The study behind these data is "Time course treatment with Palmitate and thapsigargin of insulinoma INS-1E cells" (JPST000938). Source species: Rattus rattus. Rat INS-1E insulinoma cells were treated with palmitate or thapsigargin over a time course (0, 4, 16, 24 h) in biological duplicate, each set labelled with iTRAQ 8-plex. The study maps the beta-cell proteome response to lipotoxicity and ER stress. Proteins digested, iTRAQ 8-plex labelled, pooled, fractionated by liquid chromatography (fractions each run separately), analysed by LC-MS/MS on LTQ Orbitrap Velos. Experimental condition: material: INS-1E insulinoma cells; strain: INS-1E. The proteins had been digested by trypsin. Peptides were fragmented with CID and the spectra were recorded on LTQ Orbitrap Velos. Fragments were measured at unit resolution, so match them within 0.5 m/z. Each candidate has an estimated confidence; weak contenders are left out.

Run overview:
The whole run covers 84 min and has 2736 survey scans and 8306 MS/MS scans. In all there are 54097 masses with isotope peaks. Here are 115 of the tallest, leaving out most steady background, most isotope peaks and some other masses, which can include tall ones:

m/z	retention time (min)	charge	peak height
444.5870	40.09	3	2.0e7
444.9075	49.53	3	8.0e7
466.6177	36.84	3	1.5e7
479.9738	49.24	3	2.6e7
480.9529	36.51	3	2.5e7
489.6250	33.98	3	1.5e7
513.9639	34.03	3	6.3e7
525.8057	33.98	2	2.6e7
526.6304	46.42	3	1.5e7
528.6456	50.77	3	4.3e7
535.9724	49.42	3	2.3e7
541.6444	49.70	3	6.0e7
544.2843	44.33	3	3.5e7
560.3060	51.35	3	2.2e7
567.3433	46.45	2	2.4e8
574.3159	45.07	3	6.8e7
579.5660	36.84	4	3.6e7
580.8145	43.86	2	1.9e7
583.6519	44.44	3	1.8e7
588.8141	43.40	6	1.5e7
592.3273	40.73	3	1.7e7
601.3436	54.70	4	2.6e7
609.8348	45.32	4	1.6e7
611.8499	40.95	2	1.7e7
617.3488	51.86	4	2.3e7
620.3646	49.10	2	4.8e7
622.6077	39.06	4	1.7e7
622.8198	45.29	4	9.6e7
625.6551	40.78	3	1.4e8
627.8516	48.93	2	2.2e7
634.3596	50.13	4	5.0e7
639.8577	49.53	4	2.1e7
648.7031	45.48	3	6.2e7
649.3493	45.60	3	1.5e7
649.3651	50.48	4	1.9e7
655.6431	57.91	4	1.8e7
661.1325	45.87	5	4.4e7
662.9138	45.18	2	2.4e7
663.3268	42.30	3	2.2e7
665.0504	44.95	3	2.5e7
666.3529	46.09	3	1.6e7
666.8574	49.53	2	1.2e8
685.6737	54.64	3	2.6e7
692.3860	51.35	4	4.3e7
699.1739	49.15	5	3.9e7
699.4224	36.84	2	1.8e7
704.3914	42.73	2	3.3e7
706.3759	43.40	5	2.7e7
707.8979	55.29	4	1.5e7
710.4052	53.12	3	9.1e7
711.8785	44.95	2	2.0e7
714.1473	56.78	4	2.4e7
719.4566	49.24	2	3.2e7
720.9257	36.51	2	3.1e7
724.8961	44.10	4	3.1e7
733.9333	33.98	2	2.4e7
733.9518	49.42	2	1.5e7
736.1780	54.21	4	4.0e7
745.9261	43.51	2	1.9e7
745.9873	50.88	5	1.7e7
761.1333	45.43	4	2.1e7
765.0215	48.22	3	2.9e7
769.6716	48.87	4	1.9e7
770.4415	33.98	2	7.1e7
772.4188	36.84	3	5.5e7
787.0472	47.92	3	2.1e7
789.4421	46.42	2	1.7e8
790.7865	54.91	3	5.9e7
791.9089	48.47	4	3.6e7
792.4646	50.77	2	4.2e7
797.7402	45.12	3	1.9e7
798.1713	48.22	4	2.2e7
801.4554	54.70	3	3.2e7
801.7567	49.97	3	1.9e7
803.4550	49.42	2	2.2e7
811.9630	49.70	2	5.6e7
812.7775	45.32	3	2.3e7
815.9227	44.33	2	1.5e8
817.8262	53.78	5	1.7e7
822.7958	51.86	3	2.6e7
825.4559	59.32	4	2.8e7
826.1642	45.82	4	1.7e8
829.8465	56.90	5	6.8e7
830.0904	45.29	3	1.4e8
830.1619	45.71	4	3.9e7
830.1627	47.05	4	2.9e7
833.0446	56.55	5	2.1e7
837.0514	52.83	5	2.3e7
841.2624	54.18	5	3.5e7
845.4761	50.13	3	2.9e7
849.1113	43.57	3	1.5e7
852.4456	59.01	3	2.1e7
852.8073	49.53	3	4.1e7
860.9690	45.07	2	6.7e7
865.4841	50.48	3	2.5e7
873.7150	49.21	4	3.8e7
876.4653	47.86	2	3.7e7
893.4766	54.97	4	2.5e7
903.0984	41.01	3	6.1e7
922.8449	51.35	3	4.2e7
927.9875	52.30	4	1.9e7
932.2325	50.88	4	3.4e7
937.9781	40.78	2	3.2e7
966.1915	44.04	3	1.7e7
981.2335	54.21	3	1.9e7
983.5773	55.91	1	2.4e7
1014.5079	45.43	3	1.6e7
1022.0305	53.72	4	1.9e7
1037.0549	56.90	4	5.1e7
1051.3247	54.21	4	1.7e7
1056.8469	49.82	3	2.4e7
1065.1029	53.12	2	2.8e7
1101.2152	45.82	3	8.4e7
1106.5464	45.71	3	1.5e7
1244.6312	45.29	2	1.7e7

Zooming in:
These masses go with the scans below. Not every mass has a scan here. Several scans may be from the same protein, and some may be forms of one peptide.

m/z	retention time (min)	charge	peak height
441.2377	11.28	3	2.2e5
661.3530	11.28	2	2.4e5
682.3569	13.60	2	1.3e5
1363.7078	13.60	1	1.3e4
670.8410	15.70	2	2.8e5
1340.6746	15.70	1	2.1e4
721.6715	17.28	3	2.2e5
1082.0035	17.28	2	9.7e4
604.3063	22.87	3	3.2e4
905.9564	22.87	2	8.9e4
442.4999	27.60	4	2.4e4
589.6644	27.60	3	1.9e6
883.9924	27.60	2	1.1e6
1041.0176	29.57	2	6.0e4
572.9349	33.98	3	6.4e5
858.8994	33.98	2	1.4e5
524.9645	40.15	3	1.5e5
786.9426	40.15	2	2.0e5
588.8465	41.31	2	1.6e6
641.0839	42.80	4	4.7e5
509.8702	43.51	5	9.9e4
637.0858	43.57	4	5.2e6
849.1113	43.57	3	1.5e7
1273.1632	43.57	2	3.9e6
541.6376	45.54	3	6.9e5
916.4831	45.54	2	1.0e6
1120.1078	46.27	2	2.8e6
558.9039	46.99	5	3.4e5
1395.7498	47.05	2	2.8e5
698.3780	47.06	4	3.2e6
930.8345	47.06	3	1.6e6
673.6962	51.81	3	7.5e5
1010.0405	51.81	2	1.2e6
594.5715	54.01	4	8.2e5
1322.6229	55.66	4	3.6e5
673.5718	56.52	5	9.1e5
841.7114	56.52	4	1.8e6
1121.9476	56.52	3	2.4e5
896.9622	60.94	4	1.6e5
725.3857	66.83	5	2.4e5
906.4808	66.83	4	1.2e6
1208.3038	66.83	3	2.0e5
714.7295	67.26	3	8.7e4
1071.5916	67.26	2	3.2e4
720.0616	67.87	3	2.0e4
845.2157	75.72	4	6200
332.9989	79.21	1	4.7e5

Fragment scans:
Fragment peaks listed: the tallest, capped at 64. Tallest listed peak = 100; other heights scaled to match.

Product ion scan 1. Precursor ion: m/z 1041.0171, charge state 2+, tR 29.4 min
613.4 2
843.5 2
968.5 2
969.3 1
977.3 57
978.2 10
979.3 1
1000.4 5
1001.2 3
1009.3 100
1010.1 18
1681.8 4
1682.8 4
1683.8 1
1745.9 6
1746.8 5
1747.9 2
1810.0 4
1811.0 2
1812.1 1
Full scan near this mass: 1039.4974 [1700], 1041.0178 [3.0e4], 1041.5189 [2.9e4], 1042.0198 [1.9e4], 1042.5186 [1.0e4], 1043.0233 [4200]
Marked peaks: {"y5": 613.4, "y7": 843.5, "b13": 1810.0, "b13 iso1": 1811.0}
Peptide: (itraq8)-GM(ox)EARPM(ox)ETEVLEPR, 0.60 / something else, 0.40
Source protein: Cleavage stimulation factor subunit 2, tau variant (Cstf2t, A0ABK0L6W5, Rattus norvegicus), if the peptide is right

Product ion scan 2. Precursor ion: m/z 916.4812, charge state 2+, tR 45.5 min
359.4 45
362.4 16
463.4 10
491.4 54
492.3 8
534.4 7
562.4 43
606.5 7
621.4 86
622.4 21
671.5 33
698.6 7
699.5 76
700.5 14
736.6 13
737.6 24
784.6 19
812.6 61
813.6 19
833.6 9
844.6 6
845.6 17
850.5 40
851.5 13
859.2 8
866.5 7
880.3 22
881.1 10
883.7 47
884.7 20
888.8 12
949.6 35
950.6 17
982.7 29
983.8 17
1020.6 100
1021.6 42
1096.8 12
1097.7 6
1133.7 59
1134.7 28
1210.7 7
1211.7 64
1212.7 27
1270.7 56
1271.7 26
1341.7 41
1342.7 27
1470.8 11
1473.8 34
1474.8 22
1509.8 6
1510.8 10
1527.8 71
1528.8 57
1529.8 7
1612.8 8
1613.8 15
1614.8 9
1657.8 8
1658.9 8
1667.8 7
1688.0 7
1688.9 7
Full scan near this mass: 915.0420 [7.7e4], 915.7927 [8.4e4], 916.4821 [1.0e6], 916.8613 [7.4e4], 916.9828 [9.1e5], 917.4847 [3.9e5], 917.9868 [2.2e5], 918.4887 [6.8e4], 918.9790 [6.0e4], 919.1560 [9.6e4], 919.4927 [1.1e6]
Marked peaks: {"y3": 359.4, "y5": 621.4, "y6": 736.6, "y7": 850.5, "y8": 949.6, "y9": 1020.6, "y10": 1133.7, "y11": 1270.7, "y12": 1341.7, "y13": 1470.8, "b1": 362.4, "b2": 491.4, "b3": 562.4, "b4": 699.5, "b5": 812.6, "b6": 883.7, "b7": 982.7, "b8": 1096.8, "b9": 1211.7, "b9^2+": 606.5, "b11": 1473.8, "b11^2+": 737.6, "b13": 1657.8, "b6-NH3": 866.5, "a2": 463.4, "a3": 534.4, "a5": 784.6, "y12^2+ or a4": 671.5, "b2 iso1": 492.3, "y5 iso1": 622.4, "b4 iso1": 700.5, "b5 iso1": 813.6, "y7 iso1": 851.5, "b6 iso1": 884.7, "y8 iso1": 950.6, "b7 iso1": 983.8, "y9 iso1": 1021.6, "b8 iso1": 1097.7, "y10 iso1": 1134.7, "b9 iso1": 1212.7, "y11 iso1": 1271.7, "y12 iso1": 1342.7, "b11 iso1": 1474.8, "b13 iso1": 1658.9}
Peptide: (itraq8)-GEAHLAVNDFDLAR, 0.99
Source protein: Peptidyl-prolyl cis-trans isomerase FKBP4 (Fkbp4, Q9QVC8, Rattus norvegicus)

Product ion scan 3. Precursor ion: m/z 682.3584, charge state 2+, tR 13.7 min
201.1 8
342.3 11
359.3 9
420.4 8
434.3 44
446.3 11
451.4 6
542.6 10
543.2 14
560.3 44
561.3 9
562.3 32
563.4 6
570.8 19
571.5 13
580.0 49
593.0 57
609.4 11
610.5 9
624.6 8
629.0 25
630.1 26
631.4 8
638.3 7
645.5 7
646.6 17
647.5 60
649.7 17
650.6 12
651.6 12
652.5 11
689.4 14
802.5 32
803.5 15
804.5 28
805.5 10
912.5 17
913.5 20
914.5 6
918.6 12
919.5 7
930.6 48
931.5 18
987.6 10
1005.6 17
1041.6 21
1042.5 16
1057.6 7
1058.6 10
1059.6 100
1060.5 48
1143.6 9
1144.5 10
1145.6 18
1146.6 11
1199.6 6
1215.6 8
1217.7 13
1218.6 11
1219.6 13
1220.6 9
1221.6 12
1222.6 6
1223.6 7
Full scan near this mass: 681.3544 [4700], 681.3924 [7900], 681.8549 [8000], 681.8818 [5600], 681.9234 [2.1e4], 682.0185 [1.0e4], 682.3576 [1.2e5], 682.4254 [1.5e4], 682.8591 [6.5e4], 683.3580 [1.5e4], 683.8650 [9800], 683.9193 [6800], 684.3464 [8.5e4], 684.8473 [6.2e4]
Marked peaks: {"y3": 359.3, "y4": 446.3, "y5": 560.3, "y6": 689.4, "y7": 802.5, "y8": 930.6, "b1": 434.3, "b2": 562.3, "b4": 804.5, "b5": 918.6, "b6": 1005.6, "y3-NH3": 342.3, "y8-H2O": 912.5, "y8-NH3": 913.5, "b6-H2O": 987.6, "a3": 647.5, "y5 iso1": 561.3, "b2 iso1": 563.4, "y7 iso1": 803.5, "b4 iso1": 805.5, "y8-NH3 iso1": 914.5, "b5 iso1": 919.5, "y8 iso1": 931.5}
Peptide: (itraq8)-EQLENSPSR, 0.99
Source protein: Cyclin-T1 (Ccnt1, A0ABK0LWR1, Rattus norvegicus)

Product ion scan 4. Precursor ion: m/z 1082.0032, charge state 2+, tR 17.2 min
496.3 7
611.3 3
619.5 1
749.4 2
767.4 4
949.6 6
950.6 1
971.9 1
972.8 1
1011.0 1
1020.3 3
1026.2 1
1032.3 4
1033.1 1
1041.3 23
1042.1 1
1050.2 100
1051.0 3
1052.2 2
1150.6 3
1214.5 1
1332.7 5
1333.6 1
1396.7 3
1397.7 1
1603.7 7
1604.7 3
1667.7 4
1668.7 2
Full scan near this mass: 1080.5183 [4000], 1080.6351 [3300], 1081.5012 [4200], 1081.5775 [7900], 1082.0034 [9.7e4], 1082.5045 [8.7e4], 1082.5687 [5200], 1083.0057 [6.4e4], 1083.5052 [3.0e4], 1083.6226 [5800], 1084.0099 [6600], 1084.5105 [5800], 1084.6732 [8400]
Marked peaks: {"y4": 496.3, "y5": 611.3, "y6": 767.4, "b4": 619.5, "b8": 949.6, "b12": 1396.7, "b14": 1667.7, "y6-H2O": 749.4, "b8 iso1": 950.6, "b12 iso1": 1397.7, "b14 iso1": 1668.7}
Peptide: (itraq8)-GGISSGGEGM(ox)QDRDSSFR, 0.90
Source protein: A-kinase anchor protein 8 (Akap8, Q63014, Rattus norvegicus)

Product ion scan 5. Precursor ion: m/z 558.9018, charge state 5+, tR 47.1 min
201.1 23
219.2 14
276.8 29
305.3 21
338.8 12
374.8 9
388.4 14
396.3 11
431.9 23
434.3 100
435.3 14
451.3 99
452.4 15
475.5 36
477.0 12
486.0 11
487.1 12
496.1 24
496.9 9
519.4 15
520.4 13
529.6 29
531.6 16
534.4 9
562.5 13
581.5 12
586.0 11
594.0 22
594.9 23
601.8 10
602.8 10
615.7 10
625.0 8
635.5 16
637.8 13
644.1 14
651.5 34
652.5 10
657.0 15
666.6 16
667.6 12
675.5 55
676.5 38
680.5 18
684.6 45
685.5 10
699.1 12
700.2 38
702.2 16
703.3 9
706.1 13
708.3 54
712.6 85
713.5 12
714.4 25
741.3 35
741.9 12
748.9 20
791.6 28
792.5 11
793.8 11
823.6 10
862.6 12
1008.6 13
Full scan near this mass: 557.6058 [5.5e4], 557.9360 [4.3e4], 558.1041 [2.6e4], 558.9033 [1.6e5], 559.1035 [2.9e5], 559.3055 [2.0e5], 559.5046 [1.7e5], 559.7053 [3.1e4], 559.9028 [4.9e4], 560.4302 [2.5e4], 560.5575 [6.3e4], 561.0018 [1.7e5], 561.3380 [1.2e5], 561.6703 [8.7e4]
Marked peaks: {"y1": 451.3, "y2^2+": 276.8, "y3": 651.5, "y5": 823.6, "y6^2+": 486.0, "y9^2+": 684.6, "b1": 434.3, "b4": 791.6, "b5": 862.6, "b7^2+": 712.6, "y2-H2O": 534.4, "y9-H2O^2+": 675.5, "a2": 519.4, "b1 iso1": 435.3, "y1 iso1": 452.4, "y3 iso1": 652.5, "b4 iso1": 792.5}
Peptide: (itraq8)-EIEDAEK(itraq8)YSFM(ox)ATVTK(itraq8), 0.90
Source protein: Adenosylhomocysteinase-like 1 (Ahcyl1, A0A8L2UQN5, Rattus norvegicus)

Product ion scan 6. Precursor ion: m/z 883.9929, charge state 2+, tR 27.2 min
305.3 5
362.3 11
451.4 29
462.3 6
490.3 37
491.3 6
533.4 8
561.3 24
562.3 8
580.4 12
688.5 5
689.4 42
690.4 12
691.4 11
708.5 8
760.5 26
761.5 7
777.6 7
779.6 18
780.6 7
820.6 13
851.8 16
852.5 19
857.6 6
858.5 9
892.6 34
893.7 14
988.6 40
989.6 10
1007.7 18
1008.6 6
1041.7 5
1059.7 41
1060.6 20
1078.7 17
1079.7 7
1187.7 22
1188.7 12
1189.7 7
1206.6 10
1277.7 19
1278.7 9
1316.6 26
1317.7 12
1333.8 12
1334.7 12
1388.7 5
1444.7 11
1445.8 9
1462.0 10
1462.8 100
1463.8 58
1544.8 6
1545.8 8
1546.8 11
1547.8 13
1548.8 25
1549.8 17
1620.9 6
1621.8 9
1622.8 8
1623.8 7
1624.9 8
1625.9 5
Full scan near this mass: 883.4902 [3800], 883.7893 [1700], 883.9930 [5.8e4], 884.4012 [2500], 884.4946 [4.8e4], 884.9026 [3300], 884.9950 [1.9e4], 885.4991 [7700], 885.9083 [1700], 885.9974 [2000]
Marked peaks: {"y1": 451.4, "y2": 580.4, "y3": 708.5, "y4": 779.6, "y5": 892.6, "y6": 1007.7, "y7": 1078.7, "y8": 1206.6, "y9": 1277.7, "b1": 362.3, "b2": 490.3, "b3": 561.3, "b4": 689.4, "b5": 760.5, "b7": 988.6, "b8": 1059.7, "b9": 1187.7, "b10": 1316.6, "y10-NH3": 1388.7, "b6-H2O": 857.6, "b6-NH3": 858.5, "b8-H2O": 1041.7, "a2": 462.3, "a3": 533.4, "b2 iso1": 491.3, "y4 iso1": 780.6, "y5 iso1": 893.7, "y6 iso1": 1008.6, "y7 iso1": 1079.7, "b9 iso1": 1188.7, "y9 iso1": 1278.7, "b10 iso1": 1317.7}
Peptide: (itraq8)-GQAQADLAQEK(itraq8), 0.99
Source protein: Nuclear mitotic apparatus protein 1 (Numa1, F1LW91, Rattus norvegicus)

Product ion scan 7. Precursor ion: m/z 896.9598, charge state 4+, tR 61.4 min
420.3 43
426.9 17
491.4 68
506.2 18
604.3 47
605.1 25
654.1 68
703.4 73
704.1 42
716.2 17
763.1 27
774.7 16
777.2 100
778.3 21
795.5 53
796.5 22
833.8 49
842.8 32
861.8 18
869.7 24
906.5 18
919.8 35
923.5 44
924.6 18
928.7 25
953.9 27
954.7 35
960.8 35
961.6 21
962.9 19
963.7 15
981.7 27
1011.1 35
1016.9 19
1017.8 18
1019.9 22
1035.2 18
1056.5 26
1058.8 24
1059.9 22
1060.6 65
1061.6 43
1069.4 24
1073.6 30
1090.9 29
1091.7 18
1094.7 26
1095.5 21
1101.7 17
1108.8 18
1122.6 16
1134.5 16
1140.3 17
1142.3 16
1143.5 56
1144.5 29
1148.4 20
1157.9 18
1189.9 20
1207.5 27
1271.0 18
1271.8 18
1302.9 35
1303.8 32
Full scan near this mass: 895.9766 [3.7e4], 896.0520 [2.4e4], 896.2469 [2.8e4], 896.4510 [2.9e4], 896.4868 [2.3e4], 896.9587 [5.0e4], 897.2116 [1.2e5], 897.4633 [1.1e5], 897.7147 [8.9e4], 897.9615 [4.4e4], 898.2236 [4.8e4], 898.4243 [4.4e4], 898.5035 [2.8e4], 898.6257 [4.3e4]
Marked peaks: {"y3": 506.2, "y5": 795.5, "y6": 923.5, "y7": 1060.6, "y8": 1207.5, "y11^2+": 774.7, "y15^2+": 960.8, "y16^2+": 1016.9, "y17^2+": 1090.9, "y18^2+": 1140.3, "y21^2+": 1302.9, "b1": 420.3, "b2^2+": 426.9, "b3": 981.7, "b3^2+": 491.4, "b6^2+": 654.1, "b7^2+": 703.4, "b8^2+": 777.2, "b9^2+": 833.8, "b11^2+": 919.8, "b13^2+": 1019.9, "b14^2+": 1069.4, "y6-NH3": 906.5, "y8^2+ or b5^2+": 604.3, "b16^2+ or y19^2+": 1189.9, "y5 iso1": 796.5, "y6 iso1": 924.6, "y7 iso1": 1061.6}
Peptide: (itraq8)-DK(itraq8)EPEVVFIGDSLVQLM(ox)HQC(cam)EIW(diox)R, 0.85 / something else, 0.15
Source protein: Platelet-activating factor acetylhydrolase IB subunit alpha1 (Pafah1b3, O35263, Rattus norvegicus)

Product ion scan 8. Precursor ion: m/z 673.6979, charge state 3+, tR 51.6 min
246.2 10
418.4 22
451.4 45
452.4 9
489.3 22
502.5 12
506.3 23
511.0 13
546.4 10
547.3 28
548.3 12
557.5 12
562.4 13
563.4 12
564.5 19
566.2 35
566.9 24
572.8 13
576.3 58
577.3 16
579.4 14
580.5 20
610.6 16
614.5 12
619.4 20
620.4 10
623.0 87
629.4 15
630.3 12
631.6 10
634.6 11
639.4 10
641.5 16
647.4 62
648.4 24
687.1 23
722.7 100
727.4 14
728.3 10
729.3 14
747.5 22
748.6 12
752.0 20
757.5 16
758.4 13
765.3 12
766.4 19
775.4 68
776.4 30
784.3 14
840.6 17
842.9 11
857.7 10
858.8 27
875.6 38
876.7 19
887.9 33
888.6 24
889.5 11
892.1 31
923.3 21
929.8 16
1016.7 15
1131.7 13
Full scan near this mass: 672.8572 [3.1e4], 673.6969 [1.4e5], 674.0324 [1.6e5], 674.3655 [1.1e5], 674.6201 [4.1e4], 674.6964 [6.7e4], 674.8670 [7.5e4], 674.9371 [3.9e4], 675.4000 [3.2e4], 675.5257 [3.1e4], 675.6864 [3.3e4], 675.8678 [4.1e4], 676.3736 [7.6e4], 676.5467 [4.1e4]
Marked peaks: {"y2": 246.2, "y4": 489.3, "y5": 576.3, "y6": 647.4, "y7": 775.4, "y8": 888.6, "y9": 1016.7, "y10^2+": 572.8, "b1": 418.4, "b2": 547.3, "b3": 634.6, "b4": 747.5, "b5": 875.6, "b7": 1131.7, "b7^2+": 566.2, "b8^2+": 623.0, "b9^2+": 687.1, "b10^2+": 722.7, "b13^2+": 887.9, "b14^2+": 923.3, "b7-H2O^2+": 557.5, "b2 iso1": 548.3, "y5 iso1": 577.3, "y6 iso1": 648.4, "b4 iso1": 748.6, "y7 iso1": 776.4, "b5 iso1": 876.7, "y8 iso1": 889.5}
Peptide: (itraq8)-LESLQQQLQASNEAR, 0.99
Source protein: Nuclear mitotic apparatus protein 1 (Numa1, F1LW91, Rattus norvegicus)

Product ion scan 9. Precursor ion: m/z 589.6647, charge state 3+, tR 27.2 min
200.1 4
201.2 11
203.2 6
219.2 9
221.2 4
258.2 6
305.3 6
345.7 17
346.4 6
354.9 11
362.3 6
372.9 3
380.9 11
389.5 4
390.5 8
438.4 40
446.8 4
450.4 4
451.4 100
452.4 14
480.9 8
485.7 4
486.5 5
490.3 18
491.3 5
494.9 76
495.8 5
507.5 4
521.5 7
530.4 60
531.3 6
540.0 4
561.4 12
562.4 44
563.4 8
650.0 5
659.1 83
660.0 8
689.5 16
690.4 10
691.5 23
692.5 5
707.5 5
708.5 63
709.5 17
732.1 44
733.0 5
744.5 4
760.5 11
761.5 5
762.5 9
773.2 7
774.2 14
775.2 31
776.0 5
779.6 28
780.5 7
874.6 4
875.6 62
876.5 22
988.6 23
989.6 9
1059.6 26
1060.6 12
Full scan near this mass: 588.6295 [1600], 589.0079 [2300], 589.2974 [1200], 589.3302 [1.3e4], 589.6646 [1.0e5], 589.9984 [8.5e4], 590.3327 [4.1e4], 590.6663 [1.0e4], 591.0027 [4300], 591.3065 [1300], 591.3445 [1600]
The same neutral mass as scan 6, at another charge and at about the same time. Recurring here: that scan's b3, b4, b5, b7, b8, y1, y3 and y4.
Marked peaks: {"y1": 451.4, "y3": 708.5, "y3^2+": 354.9, "y4": 779.6, "y4^2+": 390.5, "y5^2+": 446.8, "y7^2+": 540.0, "b1": 362.3, "b2": 490.3, "b3": 561.4, "b4": 689.5, "b5": 760.5, "b5^2+": 380.9, "b6": 875.6, "b6^2+": 438.4, "b7": 988.6, "b7^2+": 494.9, "b8": 1059.6, "b8^2+": 530.4, "b10^2+": 659.1, "y3-NH3": 691.5, "y4-NH3": 762.5, "y5-H2O": 874.6, "b8-H2O^2+": 521.5, "b10-H2O^2+": 650.0, "y1 iso1": 452.4, "b2 iso1": 491.3, "y3-NH3 iso1": 692.5, "y3 iso1": 709.5, "y4 iso1": 780.5, "b6 iso1": 876.5, "b7 iso1": 989.6, "b8 iso1": 1060.6}
Peptide: (itraq8)-GQAQADLAQEK(itraq8), 0.99
Source protein: Nuclear mitotic apparatus protein 1 (Numa1, F1LW91, Rattus norvegicus)

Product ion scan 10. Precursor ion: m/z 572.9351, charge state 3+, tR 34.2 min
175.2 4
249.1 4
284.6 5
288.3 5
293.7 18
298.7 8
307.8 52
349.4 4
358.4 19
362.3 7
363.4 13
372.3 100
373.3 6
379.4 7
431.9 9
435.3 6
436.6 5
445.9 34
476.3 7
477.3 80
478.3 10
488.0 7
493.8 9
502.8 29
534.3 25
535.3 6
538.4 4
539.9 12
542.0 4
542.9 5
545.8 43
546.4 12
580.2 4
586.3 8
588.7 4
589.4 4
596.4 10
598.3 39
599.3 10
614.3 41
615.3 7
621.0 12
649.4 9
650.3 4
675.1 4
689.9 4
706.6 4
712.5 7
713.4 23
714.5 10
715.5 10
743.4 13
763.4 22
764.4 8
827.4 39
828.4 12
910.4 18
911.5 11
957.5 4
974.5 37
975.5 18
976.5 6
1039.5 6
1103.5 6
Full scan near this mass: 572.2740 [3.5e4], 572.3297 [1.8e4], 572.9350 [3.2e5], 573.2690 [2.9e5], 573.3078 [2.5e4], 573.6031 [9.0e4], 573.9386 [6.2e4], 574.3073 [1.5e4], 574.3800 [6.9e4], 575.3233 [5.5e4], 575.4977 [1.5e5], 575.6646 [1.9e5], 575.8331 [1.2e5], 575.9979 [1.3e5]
Marked peaks: {"y1": 175.2, "y2": 288.3, "y3": 435.3, "y4": 598.3, "y5": 713.4, "y6": 827.4, "y7": 974.5, "y7^2+": 488.0, "y8": 1103.5, "y9^2+": 621.0, "b1": 362.3, "b2": 477.3, "b3": 614.3, "b3^2+": 307.8, "b4": 743.4, "b4^2+": 372.3, "b5^2+": 445.9, "b6^2+": 502.8, "b9^2+": 715.5, "y4-H2O": 580.2, "y7-NH3": 957.5, "b3-H2O": 596.4, "b6-H2O^2+": 493.8, "a3": 586.3, "b2 iso1": 478.3, "y4 iso1": 599.3, "b3 iso1": 615.3, "y5 iso1": 714.5, "y6 iso1": 828.4, "y7 iso1": 975.5}
Peptide: (itraq8)-GDHEFNDYM(ox)IR, 0.99
Source protein: Cap-specific mRNA (nucleoside-2'-O-)-methyltransferase 1 (Cmtr1, Q5U2Z5, Rattus norvegicus)

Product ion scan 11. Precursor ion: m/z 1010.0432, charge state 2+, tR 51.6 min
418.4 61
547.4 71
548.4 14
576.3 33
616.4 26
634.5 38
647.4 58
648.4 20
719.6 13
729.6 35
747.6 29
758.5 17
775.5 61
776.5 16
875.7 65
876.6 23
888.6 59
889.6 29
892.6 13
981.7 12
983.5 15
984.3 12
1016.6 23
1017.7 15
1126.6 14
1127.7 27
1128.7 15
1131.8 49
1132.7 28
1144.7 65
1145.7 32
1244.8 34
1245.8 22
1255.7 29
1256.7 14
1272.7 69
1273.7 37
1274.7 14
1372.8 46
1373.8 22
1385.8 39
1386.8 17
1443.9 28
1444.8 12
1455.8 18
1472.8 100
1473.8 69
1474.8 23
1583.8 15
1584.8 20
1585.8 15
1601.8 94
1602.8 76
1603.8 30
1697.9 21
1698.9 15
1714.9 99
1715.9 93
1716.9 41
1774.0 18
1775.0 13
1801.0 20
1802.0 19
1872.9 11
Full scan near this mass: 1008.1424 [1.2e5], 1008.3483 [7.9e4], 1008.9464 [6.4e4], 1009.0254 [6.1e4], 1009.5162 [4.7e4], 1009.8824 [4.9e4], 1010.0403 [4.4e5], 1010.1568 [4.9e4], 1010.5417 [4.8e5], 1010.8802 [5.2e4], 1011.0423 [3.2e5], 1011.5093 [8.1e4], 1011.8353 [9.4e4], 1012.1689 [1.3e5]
The same neutral mass as scan 8, in a different charge state and at about the same time. Shared peaks include that scan's b4, b5, b7, y5, y6, y7, y8 and y9.
Marked peaks: {"y5": 576.3, "y6": 647.4, "y7": 775.5, "y8": 888.6, "y9": 1016.6, "y10": 1144.7, "y11": 1272.7, "y12": 1385.8, "y13": 1472.8, "y14": 1601.8, "b1": 418.4, "b2": 547.4, "b3": 634.5, "b4": 747.6, "b5": 875.7, "b7": 1131.8, "b8": 1244.8, "b9": 1372.8, "b10": 1443.9, "b13": 1774.0, "y7-NH3": 758.5, "y10-H2O": 1126.6, "y10-NH3": 1127.7, "y11-NH3": 1255.7, "y13-NH3": 1455.8, "y14-NH3": 1584.8, "b3-H2O": 616.4, "b4-H2O": 729.6, "a4": 719.6, "b2 iso1": 548.4, "y6 iso1": 648.4, "y7 iso1": 776.5, "b5 iso1": 876.6, "y8 iso1": 889.6, "y9 iso1": 1017.7, "y10-NH3 iso1": 1128.7, "b7 iso1": 1132.7, "y10 iso1": 1145.7, "b8 iso1": 1245.8, "y11-NH3 iso1": 1256.7, "y11 iso1": 1273.7, "b9 iso1": 1373.8, "y12 iso1": 1386.8, "b10 iso1": 1444.8, "y13 iso1": 1473.8, "y14-NH3 iso1": 1585.8, "y14 iso1": 1602.8, "b13 iso1": 1775.0}
Peptide: (itraq8)-LESLQQQLQASNEAR, 0.99
Source protein: Nuclear mitotic apparatus protein 1 (Numa1, F1LW91, Rattus norvegicus)

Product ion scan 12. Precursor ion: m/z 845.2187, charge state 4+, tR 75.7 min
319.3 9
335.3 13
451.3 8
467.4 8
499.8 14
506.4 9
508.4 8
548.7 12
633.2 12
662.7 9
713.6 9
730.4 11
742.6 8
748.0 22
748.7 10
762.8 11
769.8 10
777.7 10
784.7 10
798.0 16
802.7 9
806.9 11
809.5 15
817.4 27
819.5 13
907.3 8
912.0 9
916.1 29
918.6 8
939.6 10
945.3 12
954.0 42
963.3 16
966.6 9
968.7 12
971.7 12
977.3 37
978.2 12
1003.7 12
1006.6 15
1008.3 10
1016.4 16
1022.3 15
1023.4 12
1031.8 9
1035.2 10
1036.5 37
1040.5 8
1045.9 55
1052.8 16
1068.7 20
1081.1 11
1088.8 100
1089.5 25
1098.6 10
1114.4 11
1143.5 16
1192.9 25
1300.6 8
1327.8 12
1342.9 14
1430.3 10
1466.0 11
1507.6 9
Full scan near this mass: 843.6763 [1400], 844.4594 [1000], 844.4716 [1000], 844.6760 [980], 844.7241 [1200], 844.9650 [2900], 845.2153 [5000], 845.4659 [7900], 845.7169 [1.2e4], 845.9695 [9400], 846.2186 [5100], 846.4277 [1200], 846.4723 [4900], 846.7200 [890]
Marked peaks: none made
Peptide: no peptide assigned

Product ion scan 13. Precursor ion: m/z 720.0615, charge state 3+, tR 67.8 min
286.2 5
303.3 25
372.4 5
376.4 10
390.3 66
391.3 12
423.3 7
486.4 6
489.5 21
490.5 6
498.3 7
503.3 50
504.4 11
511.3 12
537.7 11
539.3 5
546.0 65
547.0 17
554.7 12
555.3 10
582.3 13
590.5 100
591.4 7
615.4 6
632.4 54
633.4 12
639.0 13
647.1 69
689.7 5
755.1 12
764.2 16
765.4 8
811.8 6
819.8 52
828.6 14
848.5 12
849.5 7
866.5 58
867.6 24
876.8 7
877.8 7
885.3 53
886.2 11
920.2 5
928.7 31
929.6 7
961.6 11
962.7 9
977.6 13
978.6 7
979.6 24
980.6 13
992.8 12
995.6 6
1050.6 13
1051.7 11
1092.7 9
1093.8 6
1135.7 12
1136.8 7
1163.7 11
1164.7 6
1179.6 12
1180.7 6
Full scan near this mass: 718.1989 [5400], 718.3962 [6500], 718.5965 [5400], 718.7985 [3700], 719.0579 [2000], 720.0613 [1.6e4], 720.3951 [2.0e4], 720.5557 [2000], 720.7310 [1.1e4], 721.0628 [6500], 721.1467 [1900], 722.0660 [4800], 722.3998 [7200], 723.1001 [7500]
Marked peaks: {"y2": 303.3, "y3": 390.3, "y4": 503.3, "y5": 632.4, "y7": 866.5, "y8": 979.6, "y9": 1050.6, "y10": 1163.7, "y10^2+": 582.3, "y12^2+": 689.7, "b1": 376.4, "b2": 539.3, "b6": 995.6, "b8": 1179.6, "b8^2+": 590.5, "b9^2+": 647.1, "b11^2+": 764.2, "b12^2+": 828.6, "b13^2+": 885.3, "b14^2+": 928.7, "b15^2+": 992.8, "y2-NH3": 286.2, "y3-H2O": 372.4, "y4-NH3": 486.4, "y5-NH3": 615.4, "y7-H2O": 848.5, "y8-H2O": 961.6, "b6-H2O": 977.6, "b11-H2O^2+": 755.1, "b12-H2O^2+": 819.8, "y3 iso1": 391.3, "y4 iso1": 504.4, "y5 iso1": 633.4, "y7 iso1": 867.6, "b6-H2O iso1": 978.6, "y8 iso1": 980.6, "y9 iso1": 1051.7, "y10 iso1": 1164.7, "b8 iso1": 1180.7}
Peptide: (itraq8)-AYP(ox)ELTLAIFSEISQR, 0.65 / something else, 0.35
Source protein: FRY like transcription coactivator (Fryl, D3ZQY4, Rattus norvegicus), if the peptide is right

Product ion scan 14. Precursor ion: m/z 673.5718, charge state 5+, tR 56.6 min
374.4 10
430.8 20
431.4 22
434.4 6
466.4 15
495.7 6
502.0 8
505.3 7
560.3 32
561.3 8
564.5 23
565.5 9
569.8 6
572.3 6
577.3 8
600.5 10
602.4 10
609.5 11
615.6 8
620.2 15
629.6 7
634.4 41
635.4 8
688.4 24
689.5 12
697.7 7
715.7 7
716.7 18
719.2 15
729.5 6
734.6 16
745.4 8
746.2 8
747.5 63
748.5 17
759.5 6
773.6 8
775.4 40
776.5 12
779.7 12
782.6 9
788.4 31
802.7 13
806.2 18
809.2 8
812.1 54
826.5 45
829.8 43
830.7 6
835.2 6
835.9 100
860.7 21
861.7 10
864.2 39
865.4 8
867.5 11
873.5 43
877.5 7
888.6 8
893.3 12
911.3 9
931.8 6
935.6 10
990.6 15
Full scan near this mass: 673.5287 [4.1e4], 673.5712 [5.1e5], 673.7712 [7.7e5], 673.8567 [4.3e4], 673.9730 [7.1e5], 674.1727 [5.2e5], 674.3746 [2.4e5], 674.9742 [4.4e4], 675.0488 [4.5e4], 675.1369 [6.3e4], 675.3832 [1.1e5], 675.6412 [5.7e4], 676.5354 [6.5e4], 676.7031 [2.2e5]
Marked peaks: {"y3": 431.4, "y4": 560.3, "y5": 688.4, "y6": 775.4, "y7": 888.6, "y17^3+": 788.4, "y18^3+": 812.1, "y19^3+": 835.9, "y20^3+": 873.5, "b1": 434.4, "b2": 505.3, "b3": 634.4, "b4": 747.5, "b5": 860.7, "b6": 931.8, "b16^3+": 802.7, "b17^3+": 826.5, "b18^3+": 864.2, "b4-H2O": 729.5, "y10^2+ or b9^2+": 609.5, "y15^3+ or b14^3+": 716.7, "y4 iso1": 561.3, "b3 iso1": 635.4, "y5 iso1": 689.5, "b4 iso1": 748.5, "y6 iso1": 776.5, "b5 iso1": 861.7}
Peptide: (itraq8)-EAELLAAQSLVREK(itraq8)EEALSQEQQR, 0.99
Source protein: Huntingtin-interacting protein 1-related protein (Hip1r, Q99PW9, Rattus norvegicus)

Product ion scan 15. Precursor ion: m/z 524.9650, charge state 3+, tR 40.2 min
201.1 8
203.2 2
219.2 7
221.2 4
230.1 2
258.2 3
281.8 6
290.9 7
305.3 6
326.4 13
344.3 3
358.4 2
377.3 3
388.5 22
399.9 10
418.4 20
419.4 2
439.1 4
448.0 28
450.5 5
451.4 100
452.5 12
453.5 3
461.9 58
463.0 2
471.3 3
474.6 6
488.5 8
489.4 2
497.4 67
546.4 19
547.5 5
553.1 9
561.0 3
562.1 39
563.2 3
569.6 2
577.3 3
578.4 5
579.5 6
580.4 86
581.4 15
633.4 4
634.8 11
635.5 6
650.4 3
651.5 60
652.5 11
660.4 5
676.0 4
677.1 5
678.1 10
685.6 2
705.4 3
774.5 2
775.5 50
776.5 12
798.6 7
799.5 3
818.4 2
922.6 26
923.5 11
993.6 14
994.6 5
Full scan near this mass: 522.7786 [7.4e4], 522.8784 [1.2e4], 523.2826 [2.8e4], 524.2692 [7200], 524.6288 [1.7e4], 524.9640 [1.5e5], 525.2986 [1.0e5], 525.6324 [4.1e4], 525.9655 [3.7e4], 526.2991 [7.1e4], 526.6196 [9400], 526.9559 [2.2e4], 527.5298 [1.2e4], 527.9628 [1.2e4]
Marked peaks: {"y1": 451.4, "y2": 580.4, "y3": 651.5, "y3^2+": 326.4, "y4": 798.6, "y4^2+": 399.9, "y7^2+": 578.4, "b1": 418.4, "b2": 546.4, "b3": 660.4, "b4": 775.5, "b4^2+": 388.5, "b5": 922.6, "b5^2+": 461.9, "b6": 993.6, "b6^2+": 497.4, "b7^2+": 562.1, "y3-H2O": 633.4, "b7-H2O^2+": 553.1, "b1 iso1": 419.4, "y1 iso1": 452.5, "b2 iso1": 547.5, "y2 iso1": 581.4, "y3 iso1": 652.5, "b4 iso1": 776.5, "y4 iso1": 799.5, "b5 iso1": 923.5, "b6 iso1": 994.6}
Peptide: (itraq8)-LQNDFAEK(itraq8), 0.99
Source protein: Homeobox protein cut-like 1 (Cux1, P53565, Rattus norvegicus)

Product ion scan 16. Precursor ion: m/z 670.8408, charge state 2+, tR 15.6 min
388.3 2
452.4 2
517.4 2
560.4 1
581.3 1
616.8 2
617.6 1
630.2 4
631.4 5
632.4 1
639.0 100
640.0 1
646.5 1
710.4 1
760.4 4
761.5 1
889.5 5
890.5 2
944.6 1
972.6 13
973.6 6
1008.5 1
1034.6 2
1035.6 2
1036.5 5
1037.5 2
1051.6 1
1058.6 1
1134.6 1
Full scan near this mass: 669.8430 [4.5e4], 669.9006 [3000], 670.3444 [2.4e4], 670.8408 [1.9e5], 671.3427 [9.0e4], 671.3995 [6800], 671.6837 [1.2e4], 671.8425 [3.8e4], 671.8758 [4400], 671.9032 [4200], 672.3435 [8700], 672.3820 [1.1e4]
Marked peaks: {"y6": 631.4, "y7": 760.4, "y8": 889.5, "b1": 452.4, "b2": 581.3, "b3": 710.4, "b6": 1008.5, "y6 iso1": 632.4, "y7 iso1": 761.5, "y8 iso1": 890.5}
Peptide: (itraq8)-M(ox)EEANLASR, 0.90
Source protein: Splicing factor, arginine/serine-rich 19 (Scaf1, Q63624, Rattus norvegicus)

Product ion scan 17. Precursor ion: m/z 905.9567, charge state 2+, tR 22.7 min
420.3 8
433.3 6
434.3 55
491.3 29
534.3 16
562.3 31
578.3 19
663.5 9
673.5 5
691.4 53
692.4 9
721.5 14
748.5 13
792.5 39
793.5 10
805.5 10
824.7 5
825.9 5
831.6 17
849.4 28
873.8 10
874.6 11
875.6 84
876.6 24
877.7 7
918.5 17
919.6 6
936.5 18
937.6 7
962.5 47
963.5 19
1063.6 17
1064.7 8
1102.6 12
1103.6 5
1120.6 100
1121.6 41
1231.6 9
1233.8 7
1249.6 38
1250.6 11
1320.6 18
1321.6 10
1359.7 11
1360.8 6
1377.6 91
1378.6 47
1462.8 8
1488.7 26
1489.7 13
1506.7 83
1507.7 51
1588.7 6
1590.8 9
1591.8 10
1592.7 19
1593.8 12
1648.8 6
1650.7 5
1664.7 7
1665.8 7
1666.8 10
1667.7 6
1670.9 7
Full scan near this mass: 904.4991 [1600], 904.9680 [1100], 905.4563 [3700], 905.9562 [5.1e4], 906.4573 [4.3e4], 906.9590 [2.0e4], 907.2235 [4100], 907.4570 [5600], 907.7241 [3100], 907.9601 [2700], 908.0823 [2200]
Marked peaks: {"y4": 420.3, "y6": 578.3, "y9": 875.6, "y10": 962.5, "y11": 1063.6, "y12": 1120.6, "y13": 1249.6, "y15": 1377.6, "b1": 434.3, "b3": 562.3, "b5": 748.5, "b6": 849.4, "b7": 936.5, "b10": 1233.8, "b13": 1462.8, "y13-H2O": 1231.6, "y15-H2O": 1359.7, "b7-H2O": 918.5, "a3": 534.3, "y5 or b2": 491.3, "y7 or b4": 691.4, "b9-H2O or y12-H2O": 1102.6, "y14 or b11": 1320.6, "y9 iso1": 876.6, "b7-H2O iso1": 919.6, "b7 iso1": 937.6, "y10 iso1": 963.5, "y11 iso1": 1064.7, "y12 iso1": 1121.6, "y13 iso1": 1250.6, "y15-H2O iso1": 1360.8, "y15 iso1": 1378.6}
Peptide: (itraq8)-EGAEGTSPSLSAASSR, 0.99
Source protein: AFG2 AAA ATPase homolog A (Afg2a, A0A8I6A2A6, Rattus norvegicus)

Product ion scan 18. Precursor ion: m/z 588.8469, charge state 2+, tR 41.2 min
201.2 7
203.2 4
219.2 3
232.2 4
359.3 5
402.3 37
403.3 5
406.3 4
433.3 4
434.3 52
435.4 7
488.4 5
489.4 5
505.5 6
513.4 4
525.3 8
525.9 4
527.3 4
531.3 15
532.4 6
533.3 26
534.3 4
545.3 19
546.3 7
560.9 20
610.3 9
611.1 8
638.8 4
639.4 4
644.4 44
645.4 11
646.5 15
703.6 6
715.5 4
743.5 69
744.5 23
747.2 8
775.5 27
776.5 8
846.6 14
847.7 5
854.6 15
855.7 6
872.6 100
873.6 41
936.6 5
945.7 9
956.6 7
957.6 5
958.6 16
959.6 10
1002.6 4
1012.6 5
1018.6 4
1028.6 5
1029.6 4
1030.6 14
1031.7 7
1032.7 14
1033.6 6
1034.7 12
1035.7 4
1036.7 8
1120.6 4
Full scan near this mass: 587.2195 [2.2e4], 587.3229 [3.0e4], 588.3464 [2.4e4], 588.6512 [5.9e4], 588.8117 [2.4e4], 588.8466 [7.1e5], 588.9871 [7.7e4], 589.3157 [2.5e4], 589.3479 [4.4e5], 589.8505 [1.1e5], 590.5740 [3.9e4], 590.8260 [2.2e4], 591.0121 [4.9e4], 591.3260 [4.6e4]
Marked peaks: {"y2": 232.2, "y4": 402.3, "y5": 531.3, "y6": 644.4, "y7": 743.5, "b1": 434.3, "b2": 533.3, "b3": 646.5, "b4": 775.5, "b5": 846.6, "b6": 945.7, "b7": 1002.6, "y5-H2O": 513.4, "a1": 406.3, "a2": 505.5, "y4 iso1": 403.3, "b1 iso1": 435.4, "y5 iso1": 532.4, "b2 iso1": 534.3, "y6 iso1": 645.4, "y7 iso1": 744.5, "b4 iso1": 776.5, "b5 iso1": 847.7}
Peptide: (itraq8)-EVLEAVGR, 0.99
Source protein: Serine-protein kinase ATM (Atm, A0ABK0LQX5, Rattus norvegicus)

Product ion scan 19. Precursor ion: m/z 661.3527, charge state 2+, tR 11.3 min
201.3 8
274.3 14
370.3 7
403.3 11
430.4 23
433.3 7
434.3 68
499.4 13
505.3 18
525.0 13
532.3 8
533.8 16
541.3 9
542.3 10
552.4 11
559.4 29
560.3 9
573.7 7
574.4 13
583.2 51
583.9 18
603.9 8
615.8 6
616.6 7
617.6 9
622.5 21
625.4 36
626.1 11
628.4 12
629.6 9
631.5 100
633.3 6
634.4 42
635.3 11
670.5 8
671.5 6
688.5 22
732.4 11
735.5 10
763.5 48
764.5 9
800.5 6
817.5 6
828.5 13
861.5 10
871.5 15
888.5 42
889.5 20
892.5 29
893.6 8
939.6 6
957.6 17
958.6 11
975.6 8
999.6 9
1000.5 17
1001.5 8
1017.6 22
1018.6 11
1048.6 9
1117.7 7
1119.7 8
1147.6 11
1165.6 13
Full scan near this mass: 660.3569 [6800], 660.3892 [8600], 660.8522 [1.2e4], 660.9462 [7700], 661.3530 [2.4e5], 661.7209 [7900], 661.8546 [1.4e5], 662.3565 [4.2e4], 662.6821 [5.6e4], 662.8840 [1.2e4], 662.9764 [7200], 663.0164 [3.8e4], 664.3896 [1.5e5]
Marked peaks: {"y2": 274.3, "y3": 430.4, "y4": 559.4, "y5": 688.5, "y6": 817.5, "y7": 888.5, "b1": 434.3, "b2": 505.3, "b3": 634.4, "b4": 763.5, "b5": 892.5, "b6": 1048.6, "b6^2+": 525.0, "b7": 1147.6, "b7^2+": 574.4, "y4-NH3": 542.3, "y5-H2O": 670.5, "y6-NH3": 800.5, "y7-NH3": 871.5, "b3-H2O": 616.6, "y4 iso1": 560.3, "b3 iso1": 635.3, "b4 iso1": 764.5, "y7 iso1": 889.5, "b5 iso1": 893.6}
Peptide: (itraq8)-EAEEERVR, 0.99
Source protein: Tyrosine-protein kinase BAZ1B (Baz1b, A6J0E2, Rattus norvegicus)

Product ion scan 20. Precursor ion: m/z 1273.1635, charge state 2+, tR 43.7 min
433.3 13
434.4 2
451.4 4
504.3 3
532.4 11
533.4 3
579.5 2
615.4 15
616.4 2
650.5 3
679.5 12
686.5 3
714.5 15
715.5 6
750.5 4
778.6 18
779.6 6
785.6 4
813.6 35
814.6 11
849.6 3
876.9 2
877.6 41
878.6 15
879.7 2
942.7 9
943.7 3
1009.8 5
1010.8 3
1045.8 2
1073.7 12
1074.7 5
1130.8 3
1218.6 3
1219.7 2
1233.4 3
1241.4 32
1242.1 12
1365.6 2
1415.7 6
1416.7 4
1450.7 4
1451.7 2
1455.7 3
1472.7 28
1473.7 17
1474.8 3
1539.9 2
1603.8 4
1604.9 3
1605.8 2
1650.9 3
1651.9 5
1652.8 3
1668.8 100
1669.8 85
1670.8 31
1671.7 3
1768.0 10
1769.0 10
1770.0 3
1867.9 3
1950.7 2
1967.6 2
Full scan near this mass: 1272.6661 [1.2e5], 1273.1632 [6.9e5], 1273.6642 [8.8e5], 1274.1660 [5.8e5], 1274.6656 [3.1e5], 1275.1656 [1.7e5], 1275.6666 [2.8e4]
Marked peaks: {"y1": 451.4, "y2": 579.5, "y3": 650.5, "y4": 813.6, "y5": 942.7, "y9": 1415.7, "y10": 1472.7, "y12": 1668.8, "y13": 1768.0, "b1": 433.3, "b2": 532.4, "b3": 679.5, "b4": 778.6, "b5": 877.6, "b7": 1073.7, "b8": 1130.8, "b12": 1603.8, "y10-NH3": 1455.7, "y12-H2O": 1650.9, "y12-NH3": 1651.9, "a2": 504.3, "a4": 750.5, "a5": 849.6, "a7": 1045.8, "a14": 1867.9, "b2 iso1": 533.4, "b4 iso1": 779.6, "y4 iso1": 814.6, "b5 iso1": 878.6, "y5 iso1": 943.7, "b7 iso1": 1074.7, "y9 iso1": 1416.7, "y10 iso1": 1473.7, "b12 iso1": 1604.9, "y12-NH3 iso1": 1652.8, "y12 iso1": 1669.8, "y13 iso1": 1769.0}
Peptide: (itraq8)-QVM(ox)VVPVGPTC(cam)DEYAQK(itraq8), 0.99
Source protein: Threonine--tRNA ligase 1, cytoplasmic (Tars1, Q5XHY5, Rattus norvegicus)

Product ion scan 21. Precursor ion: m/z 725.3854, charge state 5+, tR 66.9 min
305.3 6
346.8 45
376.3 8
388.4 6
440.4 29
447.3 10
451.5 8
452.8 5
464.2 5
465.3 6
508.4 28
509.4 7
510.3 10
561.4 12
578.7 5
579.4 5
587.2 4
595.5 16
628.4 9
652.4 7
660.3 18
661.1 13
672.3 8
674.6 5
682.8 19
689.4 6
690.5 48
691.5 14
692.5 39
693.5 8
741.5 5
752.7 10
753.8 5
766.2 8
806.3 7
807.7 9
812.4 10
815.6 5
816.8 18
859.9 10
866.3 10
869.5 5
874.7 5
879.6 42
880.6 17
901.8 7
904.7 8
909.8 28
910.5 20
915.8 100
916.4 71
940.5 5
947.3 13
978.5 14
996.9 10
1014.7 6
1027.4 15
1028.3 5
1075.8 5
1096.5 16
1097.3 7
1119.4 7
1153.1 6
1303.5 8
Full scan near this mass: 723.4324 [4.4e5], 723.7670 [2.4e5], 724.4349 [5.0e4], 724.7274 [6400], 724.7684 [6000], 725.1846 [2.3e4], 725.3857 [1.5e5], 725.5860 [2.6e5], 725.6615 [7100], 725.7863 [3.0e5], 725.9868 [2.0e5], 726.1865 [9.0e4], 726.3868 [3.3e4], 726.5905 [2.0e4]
Marked peaks: {"y1": 451.5, "y2": 508.4, "y3": 595.5, "y4": 692.5, "y4^2+": 346.8, "y6": 904.7, "y6^2+": 452.8, "y7^2+": 510.3, "y11^2+": 752.7, "y12^2+": 816.8, "y13^2+": 866.3, "y22^3+": 915.8, "b3": 376.3, "b4": 447.3, "b5": 879.6, "b5^2+": 440.4, "b11^2+": 766.2, "b14^2+": 947.3, "b15^2+": 996.9, "y4-H2O": 674.6, "b9^2+ or y9^2+": 660.3, "b17^2+ or y17^2+": 1096.5, "y2 iso1": 509.4, "y4 iso1": 693.5, "b5 iso1": 880.6}
Peptide: (ac)-M(ox)EGAK(itraq8)PTLQLVYQAVQALYHDPDPSGK(itraq8), 0.99
Source protein: Transportin 3 (Tnpo3, D4AAM0, Rattus norvegicus)

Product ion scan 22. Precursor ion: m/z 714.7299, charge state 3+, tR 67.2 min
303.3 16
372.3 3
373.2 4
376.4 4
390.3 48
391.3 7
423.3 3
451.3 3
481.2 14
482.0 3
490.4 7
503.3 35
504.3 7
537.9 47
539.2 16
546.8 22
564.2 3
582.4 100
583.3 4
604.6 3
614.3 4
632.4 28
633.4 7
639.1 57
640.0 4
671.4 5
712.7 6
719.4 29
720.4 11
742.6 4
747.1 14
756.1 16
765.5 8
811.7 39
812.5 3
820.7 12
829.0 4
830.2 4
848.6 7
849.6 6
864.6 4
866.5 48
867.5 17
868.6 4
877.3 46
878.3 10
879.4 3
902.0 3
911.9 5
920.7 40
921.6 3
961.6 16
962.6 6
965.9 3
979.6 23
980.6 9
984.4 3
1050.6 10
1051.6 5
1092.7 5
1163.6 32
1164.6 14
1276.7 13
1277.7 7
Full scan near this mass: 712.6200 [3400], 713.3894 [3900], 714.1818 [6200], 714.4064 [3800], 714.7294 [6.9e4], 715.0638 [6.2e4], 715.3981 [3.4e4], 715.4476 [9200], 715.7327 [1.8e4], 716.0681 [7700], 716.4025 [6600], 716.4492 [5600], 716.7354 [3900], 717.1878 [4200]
Marked peaks: {"y2": 303.3, "y3": 390.3, "y4": 503.3, "y5": 632.4, "y6": 719.4, "y7": 866.5, "y9": 1050.6, "y10": 1163.6, "b1": 376.4, "b2": 539.2, "b4": 765.5, "b7": 1092.7, "b7^2+": 546.8, "b9": 1276.7, "b9^2+": 639.1, "b11^2+": 756.1, "b12^2+": 820.7, "b13^2+": 877.3, "b14^2+": 920.7, "y3-H2O": 372.3, "y3-NH3": 373.2, "y5-H2O": 614.3, "y8-H2O^2+": 481.2, "b6-H2O": 961.6, "b11-H2O^2+": 747.1, "b12-H2O^2+": 811.7, "y10^2+ or b8^2+": 582.4, "y8 or b6": 979.6, "y3 iso1": 391.3, "y4 iso1": 504.3, "y5 iso1": 633.4, "y6 iso1": 720.4, "y7 iso1": 867.5, "y9 iso1": 1051.6, "y10 iso1": 1164.6, "b9 iso1": 1277.7}
Peptide: (itraq8)-AYPELTLAIFSEISQR, 0.99
Source protein: FRY like transcription coactivator (Fryl, D3ZQY4, Rattus norvegicus)

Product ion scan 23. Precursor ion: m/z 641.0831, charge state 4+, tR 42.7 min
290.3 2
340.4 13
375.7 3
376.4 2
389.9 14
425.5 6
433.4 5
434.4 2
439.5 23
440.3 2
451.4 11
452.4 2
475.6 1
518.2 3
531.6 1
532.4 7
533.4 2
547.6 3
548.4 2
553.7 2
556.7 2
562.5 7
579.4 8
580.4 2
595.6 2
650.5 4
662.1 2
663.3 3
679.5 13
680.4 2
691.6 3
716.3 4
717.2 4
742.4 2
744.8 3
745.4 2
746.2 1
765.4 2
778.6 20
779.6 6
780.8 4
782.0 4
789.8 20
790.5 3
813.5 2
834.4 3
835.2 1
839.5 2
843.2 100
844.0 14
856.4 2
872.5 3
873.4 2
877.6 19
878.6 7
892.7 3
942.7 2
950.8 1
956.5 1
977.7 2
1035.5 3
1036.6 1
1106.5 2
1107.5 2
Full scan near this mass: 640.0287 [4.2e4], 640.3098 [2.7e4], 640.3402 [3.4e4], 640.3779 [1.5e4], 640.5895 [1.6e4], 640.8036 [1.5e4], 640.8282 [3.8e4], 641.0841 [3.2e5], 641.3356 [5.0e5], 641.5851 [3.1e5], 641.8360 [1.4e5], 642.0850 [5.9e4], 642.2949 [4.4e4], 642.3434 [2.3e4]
Compared with scan 20, this peptide measures about 15.99 Da heavier. Recurring here: that scan's b2, b3, b4, b5, y1, y2 and y3.
Marked peaks: {"y1": 451.4, "y2": 579.4, "y2^2+": 290.3, "y3": 650.5, "y12^2+": 843.2, "y13^2+": 892.7, "b2": 532.4, "b3": 679.5, "b3^2+": 340.4, "b4": 778.6, "b4^2+": 389.9, "b5": 877.6, "b5^2+": 439.5, "y2-NH3": 562.5, "y1 iso1": 452.4, "b2 iso1": 533.4, "y2 iso1": 580.4, "b3 iso1": 680.4, "b4 iso1": 779.6, "b5 iso1": 878.6}
Peptide: (itraq8)-QVM(ox)VVPVGP(ox)TC(cam)DEYAQK(itraq8), 0.65 / (itraq8)-QVM(ox)VVP(ox)VGPTC(cam)DEYAQK(itraq8), 0.05 / something else, 0.30
Source protein: Threonine--tRNA ligase 1, cytoplasmic (Tars1, Q5XHY5, Rattus norvegicus), if the peptide is right

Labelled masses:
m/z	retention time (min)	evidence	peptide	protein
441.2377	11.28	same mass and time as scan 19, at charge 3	(itraq8)-EAEEERVR	Baz1b
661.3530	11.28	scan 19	(itraq8)-EAEEERVR	Baz1b
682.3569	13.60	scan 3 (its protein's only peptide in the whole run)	(itraq8)-EQLENSPSR	Ccnt1 (rests on one peptide)
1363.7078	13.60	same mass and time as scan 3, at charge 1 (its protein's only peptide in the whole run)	(itraq8)-EQLENSPSR	Ccnt1 (rests on one peptide)
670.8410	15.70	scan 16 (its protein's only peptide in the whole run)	(itraq8)-M(ox)EEANLASR	Scaf1 (rests on one peptide)
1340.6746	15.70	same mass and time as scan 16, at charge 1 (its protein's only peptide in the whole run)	(itraq8)-M(ox)EEANLASR	Scaf1 (rests on one peptide)
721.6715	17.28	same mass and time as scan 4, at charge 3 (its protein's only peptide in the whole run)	(itraq8)-GGISSGGEGM(ox)QDRDSSFR	Akap8 (rests on one peptide)
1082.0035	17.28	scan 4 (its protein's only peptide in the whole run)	(itraq8)-GGISSGGEGM(ox)QDRDSSFR	Akap8 (rests on one peptide)
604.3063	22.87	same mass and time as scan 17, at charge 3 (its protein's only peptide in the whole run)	(itraq8)-EGAEGTSPSLSAASSR	Afg2a (rests on one peptide)
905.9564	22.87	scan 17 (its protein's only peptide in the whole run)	(itraq8)-EGAEGTSPSLSAASSR	Afg2a (rests on one peptide)
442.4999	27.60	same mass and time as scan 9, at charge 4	(itraq8)-GQAQADLAQEK(itraq8)	Numa1
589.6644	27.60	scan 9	(itraq8)-GQAQADLAQEK(itraq8)	Numa1
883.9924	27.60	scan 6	(itraq8)-GQAQADLAQEK(itraq8)	Numa1
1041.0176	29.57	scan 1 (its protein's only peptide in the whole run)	(itraq8)-GM(ox)EARPM(ox)ETEVLEPR (uncertain)	Cstf2t, if the peptide is right (rests on one peptide)
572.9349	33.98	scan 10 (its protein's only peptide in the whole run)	(itraq8)-GDHEFNDYM(ox)IR	Cmtr1 (rests on one peptide)
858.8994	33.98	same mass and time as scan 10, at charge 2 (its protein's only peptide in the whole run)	(itraq8)-GDHEFNDYM(ox)IR	Cmtr1 (rests on one peptide)
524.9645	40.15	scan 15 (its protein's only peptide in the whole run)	(itraq8)-LQNDFAEK(itraq8)	Cux1 (rests on one peptide)
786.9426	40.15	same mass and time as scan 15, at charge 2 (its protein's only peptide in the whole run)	(itraq8)-LQNDFAEK(itraq8)	Cux1 (rests on one peptide)
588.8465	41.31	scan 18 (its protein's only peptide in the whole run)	(itraq8)-EVLEAVGR	Atm (rests on one peptide)
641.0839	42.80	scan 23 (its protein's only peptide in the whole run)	(itraq8)-QVM(ox)VVPVGP(ox)TC(cam)DEYAQK(itraq8) (uncertain)	Tars1, if the peptide is right (rests on one peptide)
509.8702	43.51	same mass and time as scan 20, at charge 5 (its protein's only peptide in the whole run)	(itraq8)-QVM(ox)VVPVGPTC(cam)DEYAQK(itraq8)	Tars1 (rests on one peptide)
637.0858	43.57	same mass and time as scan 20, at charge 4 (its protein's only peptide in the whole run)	(itraq8)-QVM(ox)VVPVGPTC(cam)DEYAQK(itraq8)	Tars1 (rests on one peptide)
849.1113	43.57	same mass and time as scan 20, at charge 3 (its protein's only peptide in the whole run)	(itraq8)-QVM(ox)VVPVGPTC(cam)DEYAQK(itraq8)	Tars1 (rests on one peptide)
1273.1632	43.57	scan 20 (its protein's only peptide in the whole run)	(itraq8)-QVM(ox)VVPVGPTC(cam)DEYAQK(itraq8)	Tars1 (rests on one peptide)
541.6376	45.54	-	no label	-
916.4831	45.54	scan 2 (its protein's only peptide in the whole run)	(itraq8)-GEAHLAVNDFDLAR	Fkbp4 (rests on one peptide)
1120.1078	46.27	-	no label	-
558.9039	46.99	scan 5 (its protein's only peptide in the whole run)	(itraq8)-EIEDAEK(itraq8)YSFM(ox)ATVTK(itraq8)	Ahcyl1 (rests on one peptide)
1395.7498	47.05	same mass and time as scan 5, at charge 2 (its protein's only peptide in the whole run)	(itraq8)-EIEDAEK(itraq8)YSFM(ox)ATVTK(itraq8)	Ahcyl1 (rests on one peptide)
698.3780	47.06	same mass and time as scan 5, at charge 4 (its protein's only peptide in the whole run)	(itraq8)-EIEDAEK(itraq8)YSFM(ox)ATVTK(itraq8)	Ahcyl1 (rests on one peptide)
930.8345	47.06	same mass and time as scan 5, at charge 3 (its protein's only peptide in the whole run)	(itraq8)-EIEDAEK(itraq8)YSFM(ox)ATVTK(itraq8)	Ahcyl1 (rests on one peptide)
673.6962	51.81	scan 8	(itraq8)-LESLQQQLQASNEAR	Numa1
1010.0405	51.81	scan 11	(itraq8)-LESLQQQLQASNEAR	Numa1
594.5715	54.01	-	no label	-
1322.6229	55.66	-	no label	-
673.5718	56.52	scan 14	(itraq8)-EAELLAAQSLVREK(itraq8)EEALSQEQQR	Hip1r
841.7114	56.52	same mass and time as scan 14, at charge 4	(itraq8)-EAELLAAQSLVREK(itraq8)EEALSQEQQR	Hip1r
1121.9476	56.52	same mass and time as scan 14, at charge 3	(itraq8)-EAELLAAQSLVREK(itraq8)EEALSQEQQR	Hip1r
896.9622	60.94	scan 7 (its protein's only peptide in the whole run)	(itraq8)-DK(itraq8)EPEVVFIGDSLVQLM(ox)HQC(cam)EIW(diox)R	Pafah1b3 (rests on one peptide)
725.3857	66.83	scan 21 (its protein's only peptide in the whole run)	(ac)-M(ox)EGAK(itraq8)PTLQLVYQAVQALYHDPDPSGK(itraq8)	Tnpo3 (rests on one peptide)
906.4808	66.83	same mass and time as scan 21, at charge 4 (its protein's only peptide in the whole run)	(ac)-M(ox)EGAK(itraq8)PTLQLVYQAVQALYHDPDPSGK(itraq8)	Tnpo3 (rests on one peptide)
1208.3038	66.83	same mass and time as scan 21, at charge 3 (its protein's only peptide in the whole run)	(ac)-M(ox)EGAK(itraq8)PTLQLVYQAVQALYHDPDPSGK(itraq8)	Tnpo3 (rests on one peptide)
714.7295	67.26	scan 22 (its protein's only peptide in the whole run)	(itraq8)-AYPELTLAIFSEISQR	Fryl (rests on one peptide)
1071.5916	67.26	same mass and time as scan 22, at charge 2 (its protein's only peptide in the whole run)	(itraq8)-AYPELTLAIFSEISQR	Fryl (rests on one peptide)
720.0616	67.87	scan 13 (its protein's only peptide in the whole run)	(itraq8)-AYP(ox)ELTLAIFSEISQR (uncertain)	Fryl, if the peptide is right (rests on one peptide)
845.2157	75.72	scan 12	no label	-
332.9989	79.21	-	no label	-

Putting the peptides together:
- Scans 6, 8, 9 and 11: 2 peptides of Nuclear mitotic apparatus protein 1 (Numa1, F1LW91, Rattus norvegicus). These scans cover residues 611-625 and 1001-1011 of its 2106 residues.